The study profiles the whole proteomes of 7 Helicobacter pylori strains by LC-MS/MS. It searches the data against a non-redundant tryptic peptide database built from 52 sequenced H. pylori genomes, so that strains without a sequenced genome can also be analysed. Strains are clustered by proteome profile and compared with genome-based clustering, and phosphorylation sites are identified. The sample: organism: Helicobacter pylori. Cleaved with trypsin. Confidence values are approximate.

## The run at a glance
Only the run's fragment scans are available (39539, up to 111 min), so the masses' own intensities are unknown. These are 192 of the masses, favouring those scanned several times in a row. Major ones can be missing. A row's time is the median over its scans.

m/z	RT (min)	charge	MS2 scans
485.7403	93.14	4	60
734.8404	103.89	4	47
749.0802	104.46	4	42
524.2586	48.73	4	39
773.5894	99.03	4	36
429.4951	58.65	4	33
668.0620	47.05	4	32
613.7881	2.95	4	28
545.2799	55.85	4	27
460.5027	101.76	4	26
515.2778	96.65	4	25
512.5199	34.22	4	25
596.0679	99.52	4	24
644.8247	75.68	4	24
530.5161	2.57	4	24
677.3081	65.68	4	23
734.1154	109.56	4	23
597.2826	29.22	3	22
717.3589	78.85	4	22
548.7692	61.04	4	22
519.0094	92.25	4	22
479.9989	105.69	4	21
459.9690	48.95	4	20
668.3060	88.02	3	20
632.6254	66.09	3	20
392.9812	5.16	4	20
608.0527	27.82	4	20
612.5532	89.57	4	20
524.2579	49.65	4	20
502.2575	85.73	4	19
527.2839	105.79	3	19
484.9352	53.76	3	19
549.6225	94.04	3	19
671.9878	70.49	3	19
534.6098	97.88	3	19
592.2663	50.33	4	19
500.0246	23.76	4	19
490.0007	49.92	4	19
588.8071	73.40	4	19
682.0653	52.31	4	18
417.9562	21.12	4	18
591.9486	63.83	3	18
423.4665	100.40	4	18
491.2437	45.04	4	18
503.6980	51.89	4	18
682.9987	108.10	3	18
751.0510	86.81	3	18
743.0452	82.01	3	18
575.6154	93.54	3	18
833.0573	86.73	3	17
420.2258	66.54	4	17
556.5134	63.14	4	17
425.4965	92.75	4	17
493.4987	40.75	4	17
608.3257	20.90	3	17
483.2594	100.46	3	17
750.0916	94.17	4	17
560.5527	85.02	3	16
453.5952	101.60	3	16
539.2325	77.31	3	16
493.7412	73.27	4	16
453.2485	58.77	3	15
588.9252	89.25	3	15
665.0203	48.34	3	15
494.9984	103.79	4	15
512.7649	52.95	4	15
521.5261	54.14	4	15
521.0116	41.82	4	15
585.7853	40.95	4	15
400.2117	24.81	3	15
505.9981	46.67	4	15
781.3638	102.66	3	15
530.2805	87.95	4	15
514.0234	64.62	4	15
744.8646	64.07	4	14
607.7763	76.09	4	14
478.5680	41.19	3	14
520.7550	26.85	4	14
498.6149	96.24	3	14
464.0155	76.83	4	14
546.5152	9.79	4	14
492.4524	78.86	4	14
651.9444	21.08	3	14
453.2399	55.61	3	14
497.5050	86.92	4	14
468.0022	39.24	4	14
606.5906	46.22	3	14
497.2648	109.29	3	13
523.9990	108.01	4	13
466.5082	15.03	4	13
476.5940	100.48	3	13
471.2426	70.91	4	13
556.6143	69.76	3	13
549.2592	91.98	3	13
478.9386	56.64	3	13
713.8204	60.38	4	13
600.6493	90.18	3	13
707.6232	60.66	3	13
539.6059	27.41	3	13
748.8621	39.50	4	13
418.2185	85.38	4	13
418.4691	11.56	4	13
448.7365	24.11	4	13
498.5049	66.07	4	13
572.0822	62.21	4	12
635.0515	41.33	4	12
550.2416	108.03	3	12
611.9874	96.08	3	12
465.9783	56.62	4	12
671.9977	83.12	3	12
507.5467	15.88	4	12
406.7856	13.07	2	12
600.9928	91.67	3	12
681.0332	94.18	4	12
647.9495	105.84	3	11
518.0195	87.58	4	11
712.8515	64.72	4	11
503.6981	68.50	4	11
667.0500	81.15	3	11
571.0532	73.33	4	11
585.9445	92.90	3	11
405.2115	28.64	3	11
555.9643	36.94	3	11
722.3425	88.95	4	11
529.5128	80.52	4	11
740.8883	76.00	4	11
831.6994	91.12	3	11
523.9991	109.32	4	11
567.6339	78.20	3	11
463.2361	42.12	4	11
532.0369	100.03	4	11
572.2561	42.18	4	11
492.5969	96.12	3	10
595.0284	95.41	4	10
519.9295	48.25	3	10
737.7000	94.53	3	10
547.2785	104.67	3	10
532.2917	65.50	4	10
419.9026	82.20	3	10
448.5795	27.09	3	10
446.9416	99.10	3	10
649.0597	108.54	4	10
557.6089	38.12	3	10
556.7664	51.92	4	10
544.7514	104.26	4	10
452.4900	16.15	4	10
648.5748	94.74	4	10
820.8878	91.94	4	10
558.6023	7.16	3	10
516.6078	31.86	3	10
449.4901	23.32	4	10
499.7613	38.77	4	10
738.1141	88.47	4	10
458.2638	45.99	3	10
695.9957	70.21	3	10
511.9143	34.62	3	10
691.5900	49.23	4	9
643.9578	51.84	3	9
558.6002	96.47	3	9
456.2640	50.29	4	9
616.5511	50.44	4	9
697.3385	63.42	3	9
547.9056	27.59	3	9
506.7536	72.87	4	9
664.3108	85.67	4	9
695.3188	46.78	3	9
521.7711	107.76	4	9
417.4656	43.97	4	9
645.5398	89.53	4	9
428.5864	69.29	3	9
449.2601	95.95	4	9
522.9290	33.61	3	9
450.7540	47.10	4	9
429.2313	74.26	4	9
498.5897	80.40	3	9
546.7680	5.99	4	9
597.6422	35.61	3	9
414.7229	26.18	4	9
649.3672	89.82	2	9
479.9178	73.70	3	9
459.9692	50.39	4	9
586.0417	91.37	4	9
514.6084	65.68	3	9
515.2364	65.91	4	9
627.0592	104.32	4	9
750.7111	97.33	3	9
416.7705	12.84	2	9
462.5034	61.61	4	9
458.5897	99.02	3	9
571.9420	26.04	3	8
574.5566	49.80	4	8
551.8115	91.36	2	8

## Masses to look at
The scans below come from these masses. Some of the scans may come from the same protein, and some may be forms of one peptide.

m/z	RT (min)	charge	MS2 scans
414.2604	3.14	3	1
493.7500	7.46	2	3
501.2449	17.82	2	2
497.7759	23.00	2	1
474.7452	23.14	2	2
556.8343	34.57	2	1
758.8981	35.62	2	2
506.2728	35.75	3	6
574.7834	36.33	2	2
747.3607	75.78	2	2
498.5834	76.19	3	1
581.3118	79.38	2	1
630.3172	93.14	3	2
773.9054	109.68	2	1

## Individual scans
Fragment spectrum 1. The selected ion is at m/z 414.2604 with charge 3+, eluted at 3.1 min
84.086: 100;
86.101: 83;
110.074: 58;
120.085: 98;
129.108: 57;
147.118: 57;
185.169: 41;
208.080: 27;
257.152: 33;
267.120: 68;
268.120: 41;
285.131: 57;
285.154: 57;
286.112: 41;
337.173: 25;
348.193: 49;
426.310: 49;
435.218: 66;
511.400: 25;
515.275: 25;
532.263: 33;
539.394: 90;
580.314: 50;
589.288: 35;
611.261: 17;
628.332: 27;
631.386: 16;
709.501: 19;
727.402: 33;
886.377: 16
Sequences that fit:
  KLIALLGPSGSGK [99%]
Source protein: tRNA dimethylallyltransferase (miaA, A0AAE7APZ6)
Fragment matches:
539.394  b5
435.218  y5
147.118  y1
426.310  b4
348.193  y4
589.288  y7
532.263  y6
511.400  a5
709.501  b7

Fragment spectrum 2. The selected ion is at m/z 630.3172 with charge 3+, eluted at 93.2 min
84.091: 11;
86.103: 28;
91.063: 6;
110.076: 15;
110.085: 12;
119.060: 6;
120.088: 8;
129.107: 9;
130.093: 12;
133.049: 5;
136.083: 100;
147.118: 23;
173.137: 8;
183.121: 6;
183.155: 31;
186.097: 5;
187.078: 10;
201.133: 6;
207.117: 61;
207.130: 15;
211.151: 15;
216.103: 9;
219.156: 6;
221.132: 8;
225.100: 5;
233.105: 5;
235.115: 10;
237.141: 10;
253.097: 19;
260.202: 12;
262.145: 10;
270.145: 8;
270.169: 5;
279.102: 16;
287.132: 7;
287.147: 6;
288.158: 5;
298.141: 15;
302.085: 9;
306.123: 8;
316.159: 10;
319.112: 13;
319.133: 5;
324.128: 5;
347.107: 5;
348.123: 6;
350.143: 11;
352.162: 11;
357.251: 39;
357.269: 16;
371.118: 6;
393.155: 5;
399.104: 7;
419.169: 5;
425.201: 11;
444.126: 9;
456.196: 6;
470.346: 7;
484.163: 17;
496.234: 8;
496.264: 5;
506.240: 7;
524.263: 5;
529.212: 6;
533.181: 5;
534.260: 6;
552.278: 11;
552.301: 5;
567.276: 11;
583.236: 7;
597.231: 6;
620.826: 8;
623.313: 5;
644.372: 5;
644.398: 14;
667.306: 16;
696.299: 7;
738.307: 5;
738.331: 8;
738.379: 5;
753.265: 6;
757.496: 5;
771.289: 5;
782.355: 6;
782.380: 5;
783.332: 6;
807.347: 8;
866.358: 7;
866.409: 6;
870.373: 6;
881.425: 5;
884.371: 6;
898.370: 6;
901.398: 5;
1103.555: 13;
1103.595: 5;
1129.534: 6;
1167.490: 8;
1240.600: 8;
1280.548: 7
Sequences that fit:
  AYDSIVHDAC[Carbamidomethyl]ISSLPIK [99%]
Source protein: 1-deoxy-D-xylulose-5-phosphate synthase (dxs, O25121)
Fragment matches:
207.117  a2
357.251  y3
147.118  y1
484.163  HDAC[Carbamidomethyl] internal
298.141  DSI-H2O internal
110.076  immonium H
644.398  y6
260.202  y2
130.093  y1-NH3
352.162  VHD internal
350.143  b3
235.115  b2
316.159  DSI internal
129.107  y1-H2O
620.826  y11²⁺
1240.600  y11
270.145  ISS-H2O internal
470.346  y4
347.107  DAC[Carbamidomethyl] internal
623.313  b11²⁺
757.496  y7
419.169  b4-H2O
552.301  y10²⁺
1103.595  y10
288.158  ISS internal
901.398  b8

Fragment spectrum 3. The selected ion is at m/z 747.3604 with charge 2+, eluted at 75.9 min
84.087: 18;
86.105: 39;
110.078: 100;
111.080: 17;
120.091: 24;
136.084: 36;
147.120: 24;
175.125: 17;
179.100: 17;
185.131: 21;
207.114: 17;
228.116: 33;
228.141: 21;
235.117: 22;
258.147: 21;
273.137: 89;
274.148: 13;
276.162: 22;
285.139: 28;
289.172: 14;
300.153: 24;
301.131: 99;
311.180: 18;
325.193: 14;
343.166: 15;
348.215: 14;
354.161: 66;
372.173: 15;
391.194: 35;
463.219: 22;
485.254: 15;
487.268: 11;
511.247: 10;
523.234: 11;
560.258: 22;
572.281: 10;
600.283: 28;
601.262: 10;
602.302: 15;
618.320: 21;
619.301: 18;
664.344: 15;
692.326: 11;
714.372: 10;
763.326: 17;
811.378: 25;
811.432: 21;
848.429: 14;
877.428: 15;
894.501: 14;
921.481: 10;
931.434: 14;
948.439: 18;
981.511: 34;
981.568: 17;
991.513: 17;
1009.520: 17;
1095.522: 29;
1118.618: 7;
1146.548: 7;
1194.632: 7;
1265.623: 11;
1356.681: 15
Sequences that fit:
  HYALDYLNIDEK [99%]
Source protein: a variant or close relative of tRNA dimethylallyltransferase (miaA, A0AAE7APZ6)
Fragment matches:
301.131  b2
273.137  a2
354.161  b3-H2O
391.194  y3
600.283  b5
147.120  y1
276.162  y2
463.219  YALD internal
258.147  y2-H2O
618.320  y5
1009.520  y8
991.513  y8-H2O
763.326  b6
343.166  NID internal
877.428  y7-NH3
372.173  b3
485.254  b4
1356.681  y11
894.501  y7
714.372  y6-NH3

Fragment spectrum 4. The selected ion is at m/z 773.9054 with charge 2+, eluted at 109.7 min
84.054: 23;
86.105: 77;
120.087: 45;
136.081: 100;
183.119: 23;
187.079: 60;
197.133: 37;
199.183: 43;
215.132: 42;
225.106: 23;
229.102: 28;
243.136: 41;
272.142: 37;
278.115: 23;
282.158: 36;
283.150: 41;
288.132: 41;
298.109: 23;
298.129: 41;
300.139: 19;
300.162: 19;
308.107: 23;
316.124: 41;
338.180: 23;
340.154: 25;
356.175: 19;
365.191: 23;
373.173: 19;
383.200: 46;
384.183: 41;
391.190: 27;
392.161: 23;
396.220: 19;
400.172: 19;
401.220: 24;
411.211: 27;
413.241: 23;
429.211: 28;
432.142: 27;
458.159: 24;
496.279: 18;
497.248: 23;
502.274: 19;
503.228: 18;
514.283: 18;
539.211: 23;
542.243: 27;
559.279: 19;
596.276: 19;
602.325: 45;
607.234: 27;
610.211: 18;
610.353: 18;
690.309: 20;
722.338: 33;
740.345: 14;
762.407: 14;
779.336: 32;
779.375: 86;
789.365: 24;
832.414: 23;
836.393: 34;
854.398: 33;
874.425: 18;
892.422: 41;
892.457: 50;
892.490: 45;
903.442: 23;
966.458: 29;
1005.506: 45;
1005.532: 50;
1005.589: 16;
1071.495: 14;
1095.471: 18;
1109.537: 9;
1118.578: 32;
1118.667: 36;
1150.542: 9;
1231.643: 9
Sequences that fit:
  EGEILLIGYGNGVGR [99%]
Source protein: 1-deoxy-D-xylulose-5-phosphate synthase (dxs, O25121)
Fragment matches:
779.375  y8
892.457  y9
1005.532  y10
316.124  b3
1118.667  y11
722.338  y7
429.211  b4
298.109  b3-H2O
502.274  y5
559.279  y6

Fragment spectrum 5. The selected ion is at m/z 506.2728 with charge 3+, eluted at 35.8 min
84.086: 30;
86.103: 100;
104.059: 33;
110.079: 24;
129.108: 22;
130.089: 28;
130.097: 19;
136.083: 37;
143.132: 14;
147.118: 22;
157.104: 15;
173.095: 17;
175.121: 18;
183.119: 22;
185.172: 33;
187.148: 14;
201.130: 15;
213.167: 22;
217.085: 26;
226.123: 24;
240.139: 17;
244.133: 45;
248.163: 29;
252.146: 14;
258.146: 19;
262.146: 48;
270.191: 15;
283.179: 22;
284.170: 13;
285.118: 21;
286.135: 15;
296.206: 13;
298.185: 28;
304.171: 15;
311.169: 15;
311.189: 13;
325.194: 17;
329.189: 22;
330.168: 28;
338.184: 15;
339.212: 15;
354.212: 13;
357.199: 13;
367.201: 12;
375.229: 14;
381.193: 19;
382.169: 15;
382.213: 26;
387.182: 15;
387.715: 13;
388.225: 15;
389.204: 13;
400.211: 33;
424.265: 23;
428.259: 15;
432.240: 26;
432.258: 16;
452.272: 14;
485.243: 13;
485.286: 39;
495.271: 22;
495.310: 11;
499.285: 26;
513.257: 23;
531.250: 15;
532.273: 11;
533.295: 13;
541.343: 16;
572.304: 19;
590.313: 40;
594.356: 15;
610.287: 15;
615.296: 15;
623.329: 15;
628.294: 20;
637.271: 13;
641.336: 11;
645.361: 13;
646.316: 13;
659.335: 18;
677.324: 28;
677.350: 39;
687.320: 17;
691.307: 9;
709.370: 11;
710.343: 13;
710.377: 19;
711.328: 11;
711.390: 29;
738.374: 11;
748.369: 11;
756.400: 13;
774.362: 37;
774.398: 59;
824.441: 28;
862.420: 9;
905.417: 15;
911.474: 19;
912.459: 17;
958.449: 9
Sequences that fit:
  IVGVTAAMPSGTGLDK [99%]
Source protein: 1-deoxy-D-xylulose-5-phosphate synthase (dxs, O25121)
Fragment matches:
774.398  y8
262.146  y2
244.133  y2-H2O
590.313  y6
677.350  y7
185.172  a2
130.089  y1-NH3
330.168  y7-H2O²⁺
432.240  y4
147.118  y1
213.167  b2
329.189  GVTA internal
258.146  y5-H2O²⁺
572.304  y6-H2O
659.335  y7-H2O
541.343  b6
270.191  b3
594.356  b7-H2O
615.296  y13-H2O²⁺
905.417  y9
375.229  y3
452.272  b5-H2O
387.715  y8²⁺
533.295  y5
756.400  y8-H2O
958.449  y10-H2O

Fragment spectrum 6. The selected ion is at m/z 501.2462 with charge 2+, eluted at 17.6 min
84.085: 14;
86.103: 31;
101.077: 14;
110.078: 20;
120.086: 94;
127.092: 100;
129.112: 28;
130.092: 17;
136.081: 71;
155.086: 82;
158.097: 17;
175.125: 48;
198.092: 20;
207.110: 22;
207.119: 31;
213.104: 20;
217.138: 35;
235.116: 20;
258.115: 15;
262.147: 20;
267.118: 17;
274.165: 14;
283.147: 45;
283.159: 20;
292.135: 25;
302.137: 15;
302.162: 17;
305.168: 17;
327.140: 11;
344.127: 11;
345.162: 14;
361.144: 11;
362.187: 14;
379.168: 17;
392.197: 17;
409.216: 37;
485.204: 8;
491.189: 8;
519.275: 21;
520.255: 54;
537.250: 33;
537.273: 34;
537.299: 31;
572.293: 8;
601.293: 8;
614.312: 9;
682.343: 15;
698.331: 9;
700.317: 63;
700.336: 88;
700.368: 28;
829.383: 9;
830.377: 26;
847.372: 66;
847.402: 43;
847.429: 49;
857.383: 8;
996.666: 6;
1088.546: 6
Sequences that fit:
  GPFYQSFR [99%]
Source protein: 1-deoxy-D-xylulose-5-phosphate synthase (dxs, O25121)
Fragment matches:
700.336  y5
520.255  y4-NH3
847.402  y6
409.216  y3
537.273  y4
129.112  immonium R
830.377  y6-NH3
392.197  y3-NH3
829.383  y6-H2O

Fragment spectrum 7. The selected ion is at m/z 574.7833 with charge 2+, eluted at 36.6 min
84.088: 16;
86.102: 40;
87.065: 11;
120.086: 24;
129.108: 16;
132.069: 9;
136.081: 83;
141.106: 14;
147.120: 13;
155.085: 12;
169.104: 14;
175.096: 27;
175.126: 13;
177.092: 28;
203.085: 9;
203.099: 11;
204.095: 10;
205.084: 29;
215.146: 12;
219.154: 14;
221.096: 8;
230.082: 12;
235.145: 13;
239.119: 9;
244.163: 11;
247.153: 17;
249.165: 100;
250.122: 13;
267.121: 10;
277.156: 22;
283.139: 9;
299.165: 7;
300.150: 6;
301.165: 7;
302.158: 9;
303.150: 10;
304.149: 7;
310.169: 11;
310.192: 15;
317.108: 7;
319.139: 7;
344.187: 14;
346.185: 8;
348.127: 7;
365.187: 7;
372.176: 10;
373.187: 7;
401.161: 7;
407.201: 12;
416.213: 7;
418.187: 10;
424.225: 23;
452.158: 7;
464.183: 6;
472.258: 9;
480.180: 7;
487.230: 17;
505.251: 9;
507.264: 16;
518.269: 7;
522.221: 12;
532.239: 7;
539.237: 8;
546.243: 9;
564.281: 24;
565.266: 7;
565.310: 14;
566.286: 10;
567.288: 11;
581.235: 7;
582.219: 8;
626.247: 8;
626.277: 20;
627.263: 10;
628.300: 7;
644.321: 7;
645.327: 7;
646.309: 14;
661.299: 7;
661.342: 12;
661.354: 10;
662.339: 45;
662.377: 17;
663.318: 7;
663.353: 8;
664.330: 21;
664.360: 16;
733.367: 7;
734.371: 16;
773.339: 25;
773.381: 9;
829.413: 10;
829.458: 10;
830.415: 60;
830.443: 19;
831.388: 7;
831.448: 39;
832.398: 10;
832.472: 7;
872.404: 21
Sequences that fit:
  LYVFSDNYK [65%]
  IYVFSDNYK [35%]
Leucine and isoleucine cannot be told apart here.
Source protein: 1-deoxy-D-xylulose-5-phosphate synthase (dxs, O25121)
Fragment matches, assuming the first:
249.165  a2
773.339  y6
424.225  y3
277.156  b2
872.404  y7
626.277  y5
407.201  y3-NH3
522.221  y4-NH3
310.169  y2
566.286  precursor-NH3²⁺
539.237  y4

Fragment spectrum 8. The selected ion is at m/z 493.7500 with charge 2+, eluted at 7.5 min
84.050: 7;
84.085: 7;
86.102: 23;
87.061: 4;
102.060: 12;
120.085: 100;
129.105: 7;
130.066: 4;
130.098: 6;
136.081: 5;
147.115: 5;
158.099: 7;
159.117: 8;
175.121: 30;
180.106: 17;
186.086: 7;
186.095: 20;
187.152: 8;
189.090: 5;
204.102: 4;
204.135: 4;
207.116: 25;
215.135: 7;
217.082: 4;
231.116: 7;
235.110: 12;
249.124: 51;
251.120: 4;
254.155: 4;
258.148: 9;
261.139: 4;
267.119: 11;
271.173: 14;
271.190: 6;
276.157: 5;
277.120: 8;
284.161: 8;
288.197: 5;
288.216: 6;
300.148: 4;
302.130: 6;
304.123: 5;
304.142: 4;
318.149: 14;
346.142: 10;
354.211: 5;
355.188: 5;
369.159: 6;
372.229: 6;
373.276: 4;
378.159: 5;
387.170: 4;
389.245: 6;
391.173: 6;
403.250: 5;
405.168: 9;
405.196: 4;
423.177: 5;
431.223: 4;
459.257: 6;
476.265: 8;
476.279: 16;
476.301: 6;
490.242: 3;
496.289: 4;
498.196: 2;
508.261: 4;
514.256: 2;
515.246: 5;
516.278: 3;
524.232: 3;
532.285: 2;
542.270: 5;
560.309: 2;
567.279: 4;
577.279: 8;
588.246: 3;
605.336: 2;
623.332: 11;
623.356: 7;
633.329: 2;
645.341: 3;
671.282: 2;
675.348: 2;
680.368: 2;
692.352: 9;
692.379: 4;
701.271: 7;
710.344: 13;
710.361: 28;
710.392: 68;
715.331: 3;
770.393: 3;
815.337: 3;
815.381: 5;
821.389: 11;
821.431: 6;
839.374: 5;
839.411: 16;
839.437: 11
Sequences that fit:
  FESFSTLR [99%]
Source protein: 1-deoxy-D-xylulose-5-phosphate synthase (dxs, O25121)
Fragment matches:
120.085  a1
710.392  y6
249.124  a2
175.121  y1
476.279  y4
271.173  y2-NH3
839.437  y7
346.142  b3-H2O
277.120  b2
623.356  y5
158.099  y1-NH3
821.431  y7-H2O
389.245  y3
459.257  y4-NH3
372.229  y3-NH3
288.197  y2
692.379  y6-H2O
605.336  y5-H2O

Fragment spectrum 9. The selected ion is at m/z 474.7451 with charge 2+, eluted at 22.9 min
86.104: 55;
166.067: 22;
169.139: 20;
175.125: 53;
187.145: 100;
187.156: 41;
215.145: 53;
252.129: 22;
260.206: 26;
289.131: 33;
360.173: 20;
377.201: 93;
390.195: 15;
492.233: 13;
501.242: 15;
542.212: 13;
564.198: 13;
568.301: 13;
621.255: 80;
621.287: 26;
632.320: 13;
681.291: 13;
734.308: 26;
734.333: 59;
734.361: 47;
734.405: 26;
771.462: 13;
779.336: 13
Sequences that fit:
  TLLEDAMR [99%]
Source protein: tRNA dimethylallyltransferase (miaA, A0AAE7APZ6)
Fragment matches:
187.145  a2
377.201  y3
621.255  y5
175.125  y1
215.145  b2
734.361  y6
289.131  y2-NH3
360.173  y3-NH3
492.233  y4

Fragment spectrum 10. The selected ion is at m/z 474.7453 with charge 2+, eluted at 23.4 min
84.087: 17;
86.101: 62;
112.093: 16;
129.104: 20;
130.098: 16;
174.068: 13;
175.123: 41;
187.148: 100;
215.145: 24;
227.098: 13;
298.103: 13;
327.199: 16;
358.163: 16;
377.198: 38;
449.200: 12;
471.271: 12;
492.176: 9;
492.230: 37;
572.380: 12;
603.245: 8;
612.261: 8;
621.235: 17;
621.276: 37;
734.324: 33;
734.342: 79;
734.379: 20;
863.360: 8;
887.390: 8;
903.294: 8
The same precursor as scan 9. Recurring here: that scan's b2, y1, y3 and y4.
Sequences that fit:
  TLLEDAMR [99%]
Source protein: tRNA dimethylallyltransferase (miaA, A0AAE7APZ6)
Fragment matches:
187.148  a2
734.342  y6
175.123  y1
377.198  y3
492.230  y4
621.276  y5
215.145  b2
358.163  LED internal
603.245  y5-H2O

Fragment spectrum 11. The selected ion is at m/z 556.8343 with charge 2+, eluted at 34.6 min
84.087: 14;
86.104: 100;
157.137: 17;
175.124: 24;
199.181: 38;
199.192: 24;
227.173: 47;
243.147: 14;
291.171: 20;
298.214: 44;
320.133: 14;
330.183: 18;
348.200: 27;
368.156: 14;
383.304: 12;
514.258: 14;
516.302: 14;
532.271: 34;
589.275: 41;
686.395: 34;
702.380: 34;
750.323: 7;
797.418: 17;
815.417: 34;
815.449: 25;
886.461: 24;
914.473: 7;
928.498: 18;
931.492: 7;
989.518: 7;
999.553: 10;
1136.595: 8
Relative to scan 1, this peptide measures about 128.11 Da lighter. The peaks in common include that scan's y4, y6 and y7.
Sequences that fit:
  LIALLGPSGSGK [99%]
Source protein: tRNA dimethylallyltransferase (miaA, A0AAE7APZ6)
Fragment matches:
227.173  b2
298.214  b3
589.275  y7
199.181  a2
532.271  y6
702.380  y8
348.200  y4
815.449  y9
291.171  y3
330.183  y4-H2O
514.258  y6-H2O
999.553  y11

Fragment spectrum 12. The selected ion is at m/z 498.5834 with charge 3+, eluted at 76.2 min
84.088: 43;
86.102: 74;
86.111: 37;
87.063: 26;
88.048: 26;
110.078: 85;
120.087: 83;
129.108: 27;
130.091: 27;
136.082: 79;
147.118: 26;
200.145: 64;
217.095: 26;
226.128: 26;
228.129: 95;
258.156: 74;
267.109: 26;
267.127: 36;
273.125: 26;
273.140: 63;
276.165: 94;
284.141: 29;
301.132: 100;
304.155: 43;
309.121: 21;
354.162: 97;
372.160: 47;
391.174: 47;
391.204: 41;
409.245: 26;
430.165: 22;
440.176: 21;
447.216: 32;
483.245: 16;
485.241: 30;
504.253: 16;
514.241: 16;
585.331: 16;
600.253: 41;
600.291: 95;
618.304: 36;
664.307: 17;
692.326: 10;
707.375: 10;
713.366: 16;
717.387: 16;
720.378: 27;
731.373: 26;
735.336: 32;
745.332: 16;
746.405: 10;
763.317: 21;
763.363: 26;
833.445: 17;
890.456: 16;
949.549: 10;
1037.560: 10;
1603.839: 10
The same neutral mass as scan 3, at another charge and at about the same time. The peaks in common include that scan's b2, b5, y1 and y2.
Sequences that fit:
  HYALDYLNIDEK [99%]
Source protein: a variant or close relative of tRNA dimethylallyltransferase (miaA, A0AAE7APZ6)
Fragment matches:
301.132  b2
354.162  b3-H2O
600.291  b5
276.165  y2
273.140  a2
391.174  y3
372.160  b3
618.304  y5
735.336  a6
485.241  b4
130.091  y1-NH3
731.373  y6
763.363  b6
147.118  y1
745.332  b6-H2O
504.253  y4
713.366  y6-H2O

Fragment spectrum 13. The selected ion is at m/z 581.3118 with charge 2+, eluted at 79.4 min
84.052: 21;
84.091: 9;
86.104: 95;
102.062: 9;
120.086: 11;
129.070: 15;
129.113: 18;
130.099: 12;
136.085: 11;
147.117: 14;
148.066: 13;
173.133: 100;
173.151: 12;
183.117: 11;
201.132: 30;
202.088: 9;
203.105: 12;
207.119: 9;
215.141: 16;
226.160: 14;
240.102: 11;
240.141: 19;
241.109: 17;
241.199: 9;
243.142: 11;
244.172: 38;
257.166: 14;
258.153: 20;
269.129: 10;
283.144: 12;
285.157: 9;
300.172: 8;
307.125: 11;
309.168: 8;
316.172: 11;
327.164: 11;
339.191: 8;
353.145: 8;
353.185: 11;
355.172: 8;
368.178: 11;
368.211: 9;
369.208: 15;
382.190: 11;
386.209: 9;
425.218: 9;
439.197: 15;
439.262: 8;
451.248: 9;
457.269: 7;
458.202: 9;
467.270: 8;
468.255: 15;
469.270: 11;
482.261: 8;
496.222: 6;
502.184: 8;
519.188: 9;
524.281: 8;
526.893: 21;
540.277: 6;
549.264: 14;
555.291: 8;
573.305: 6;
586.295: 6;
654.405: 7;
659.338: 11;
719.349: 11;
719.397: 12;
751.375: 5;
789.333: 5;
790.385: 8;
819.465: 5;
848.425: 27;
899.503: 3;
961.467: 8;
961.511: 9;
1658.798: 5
Sequences that fit:
  SILEGLSSMPK [99%]
Source protein: tRNA dimethylallyltransferase (miaA, A0AAE7APZ6)
Fragment matches:
173.133  a2
244.172  y2
201.132  b2
848.425  y8
258.153  GLS internal
240.141  GLS-H2O internal
147.117  y1
226.160  y2-H2O
549.264  y5
719.397  y7
183.117  b2-H2O
961.511  y9
482.261  b5-H2O

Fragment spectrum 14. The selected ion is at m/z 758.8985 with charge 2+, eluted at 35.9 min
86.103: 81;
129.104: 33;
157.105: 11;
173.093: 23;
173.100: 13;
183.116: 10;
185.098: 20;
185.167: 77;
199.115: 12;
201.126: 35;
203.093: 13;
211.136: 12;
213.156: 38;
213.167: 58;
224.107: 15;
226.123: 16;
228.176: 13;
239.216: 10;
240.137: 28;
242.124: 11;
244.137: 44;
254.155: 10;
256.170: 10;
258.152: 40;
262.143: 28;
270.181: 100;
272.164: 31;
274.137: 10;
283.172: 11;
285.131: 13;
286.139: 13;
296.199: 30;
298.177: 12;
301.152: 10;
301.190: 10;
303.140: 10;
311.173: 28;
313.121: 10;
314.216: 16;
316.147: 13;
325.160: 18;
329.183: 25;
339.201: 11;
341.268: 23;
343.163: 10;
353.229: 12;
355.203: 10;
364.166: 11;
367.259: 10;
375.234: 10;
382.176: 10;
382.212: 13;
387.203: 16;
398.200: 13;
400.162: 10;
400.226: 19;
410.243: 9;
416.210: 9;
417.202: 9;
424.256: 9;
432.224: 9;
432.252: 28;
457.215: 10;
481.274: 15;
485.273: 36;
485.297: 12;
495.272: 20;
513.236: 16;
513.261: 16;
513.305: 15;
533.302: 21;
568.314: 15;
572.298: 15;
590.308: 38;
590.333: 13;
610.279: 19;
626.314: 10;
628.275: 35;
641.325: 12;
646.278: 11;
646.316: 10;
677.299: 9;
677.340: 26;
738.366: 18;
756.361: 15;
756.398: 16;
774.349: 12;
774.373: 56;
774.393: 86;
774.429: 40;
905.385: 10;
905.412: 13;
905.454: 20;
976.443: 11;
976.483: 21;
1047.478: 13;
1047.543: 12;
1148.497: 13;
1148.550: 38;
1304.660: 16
Same neutral mass as scan 5, at another charge and at about the same time. The peaks in common include that scan's y2, y3, y4, y5, y6, y7 and y8.
Sequences that fit:
  IVGVTAAMPSGTGLDK [99%]
Source protein: 1-deoxy-D-xylulose-5-phosphate synthase (dxs, O25121)
Fragment matches:
270.181  b3
774.393  y8
185.167  a2
244.137  y2-H2O
1148.550  y12
213.156  b2
590.308  y6
129.104  y1-H2O
272.164  VTA internal
432.252  y4
262.143  y2
677.340  y7
329.183  GVTA internal
533.302  y5
976.483  y10
905.454  y9
756.398  y8-H2O
1304.660  y14
572.298  y6-H2O
286.139  GLD internal
1047.543  y11
256.170  VGV internal
343.163  PSGT internal
254.155  VTA-H2O internal
375.234  y3

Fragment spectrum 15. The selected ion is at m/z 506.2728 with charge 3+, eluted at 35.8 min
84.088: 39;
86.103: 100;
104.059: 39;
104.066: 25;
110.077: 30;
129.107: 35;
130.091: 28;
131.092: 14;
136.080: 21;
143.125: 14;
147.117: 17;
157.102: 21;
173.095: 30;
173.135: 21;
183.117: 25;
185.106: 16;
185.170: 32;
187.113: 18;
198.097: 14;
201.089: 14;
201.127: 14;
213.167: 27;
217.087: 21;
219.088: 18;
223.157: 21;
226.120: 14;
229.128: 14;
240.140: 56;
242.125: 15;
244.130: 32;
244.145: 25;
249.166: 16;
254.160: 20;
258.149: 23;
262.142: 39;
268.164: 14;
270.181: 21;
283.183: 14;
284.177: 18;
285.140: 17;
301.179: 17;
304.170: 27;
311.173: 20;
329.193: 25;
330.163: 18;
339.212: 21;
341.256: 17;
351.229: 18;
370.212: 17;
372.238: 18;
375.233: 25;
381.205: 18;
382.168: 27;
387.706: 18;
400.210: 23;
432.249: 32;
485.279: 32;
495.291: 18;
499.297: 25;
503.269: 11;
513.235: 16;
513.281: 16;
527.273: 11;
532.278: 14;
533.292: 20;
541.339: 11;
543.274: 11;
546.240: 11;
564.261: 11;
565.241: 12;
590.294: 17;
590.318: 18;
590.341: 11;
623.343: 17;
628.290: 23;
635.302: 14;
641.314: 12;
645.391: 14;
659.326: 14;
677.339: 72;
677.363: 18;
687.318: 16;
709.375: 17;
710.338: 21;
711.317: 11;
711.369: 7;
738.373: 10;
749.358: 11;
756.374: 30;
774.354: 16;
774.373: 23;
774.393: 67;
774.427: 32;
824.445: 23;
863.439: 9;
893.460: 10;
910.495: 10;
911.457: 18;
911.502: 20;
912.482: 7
Same precursor as scan 5 and at about the same time. Shared peaks include that scan's y2, y3, y4, y5, y6, y7, y8 and y8²⁺.
Sequences that fit:
  IVGVTAAMPSGTGLDK [99%]
Source protein: 1-deoxy-D-xylulose-5-phosphate synthase (dxs, O25121)
Fragment matches:
677.339  y7
774.393  y8
262.142  y2
185.170  a2
244.130  y2-H2O
432.249  y4
756.374  y8-H2O
130.091  y1-NH3
213.167  b2
375.233  y3
258.149  y5-H2O²⁺
270.181  b3
533.292  y5
387.706  y8²⁺
590.318  y6
330.163  y7-H2O²⁺
351.229  b4-H2O
147.117  y1
659.326  y7-H2O
541.339  b6

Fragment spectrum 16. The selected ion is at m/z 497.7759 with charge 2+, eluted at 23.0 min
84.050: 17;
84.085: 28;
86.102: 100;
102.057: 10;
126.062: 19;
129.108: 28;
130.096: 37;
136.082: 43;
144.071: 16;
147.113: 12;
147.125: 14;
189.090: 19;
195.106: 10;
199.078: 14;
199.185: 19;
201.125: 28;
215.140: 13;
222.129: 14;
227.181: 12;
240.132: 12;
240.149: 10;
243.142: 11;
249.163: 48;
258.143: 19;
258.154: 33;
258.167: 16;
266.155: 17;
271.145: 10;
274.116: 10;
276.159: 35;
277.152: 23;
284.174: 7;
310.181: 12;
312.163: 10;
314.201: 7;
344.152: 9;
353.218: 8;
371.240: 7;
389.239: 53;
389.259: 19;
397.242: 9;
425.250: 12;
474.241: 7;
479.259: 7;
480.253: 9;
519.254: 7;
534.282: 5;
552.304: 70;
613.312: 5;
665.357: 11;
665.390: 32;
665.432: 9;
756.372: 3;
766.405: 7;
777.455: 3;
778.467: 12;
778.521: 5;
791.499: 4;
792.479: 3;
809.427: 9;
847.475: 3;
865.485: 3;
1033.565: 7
Sequences that fit:
  ESILYLEK [99%]
Source protein: tRNA dimethylallyltransferase (miaA, A0AAE7APZ6)
Fragment matches:
552.304  y4
389.239  y3
276.159  y2
665.390  y5
258.143  y2-H2O
189.090  a2
147.113  y1
778.467  y6
102.057  a1
312.163  b3-H2O
534.282  y4-H2O
847.475  y7-H2O
865.485  y7

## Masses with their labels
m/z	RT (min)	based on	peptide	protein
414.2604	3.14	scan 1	KLIALLGPSGSGK	miaA
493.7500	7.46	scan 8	FESFSTLR	dxs
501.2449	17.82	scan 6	GPFYQSFR	dxs
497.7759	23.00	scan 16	ESILYLEK	miaA
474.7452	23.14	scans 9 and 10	TLLEDAMR	miaA
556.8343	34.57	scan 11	LIALLGPSGSGK	miaA
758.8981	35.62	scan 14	IVGVTAAMPSGTGLDK	dxs
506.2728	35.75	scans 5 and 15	IVGVTAAMPSGTGLDK	dxs
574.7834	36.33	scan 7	LYVFSDNYK (I or L uncertain)	dxs
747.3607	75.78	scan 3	HYALDYLNIDEK	a variant or close relative of miaA
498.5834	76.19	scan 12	HYALDYLNIDEK	a variant or close relative of miaA
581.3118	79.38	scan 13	SILEGLSSMPK	miaA
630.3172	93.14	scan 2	AYDSIVHDAC[Carbamidomethyl]ISSLPIK	dxs
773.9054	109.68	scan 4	EGEILLIGYGNGVGR	dxs

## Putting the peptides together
- Scans 1, 3, 9, 10, 11, 12, 13 and 16: 6 peptides of tRNA dimethylallyltransferase (miaA, A0AAE7APZ6) or of its close relatives.
- Scans 2, 4, 5, 6, 7, 8, 14 and 15: 6 peptides of 1-deoxy-D-xylulose-5-phosphate synthase (dxs, O25121). These scans cover residues 82-89, 192-199, 329-344, 389-405, 494-508 and 548-556 of its 618 residues.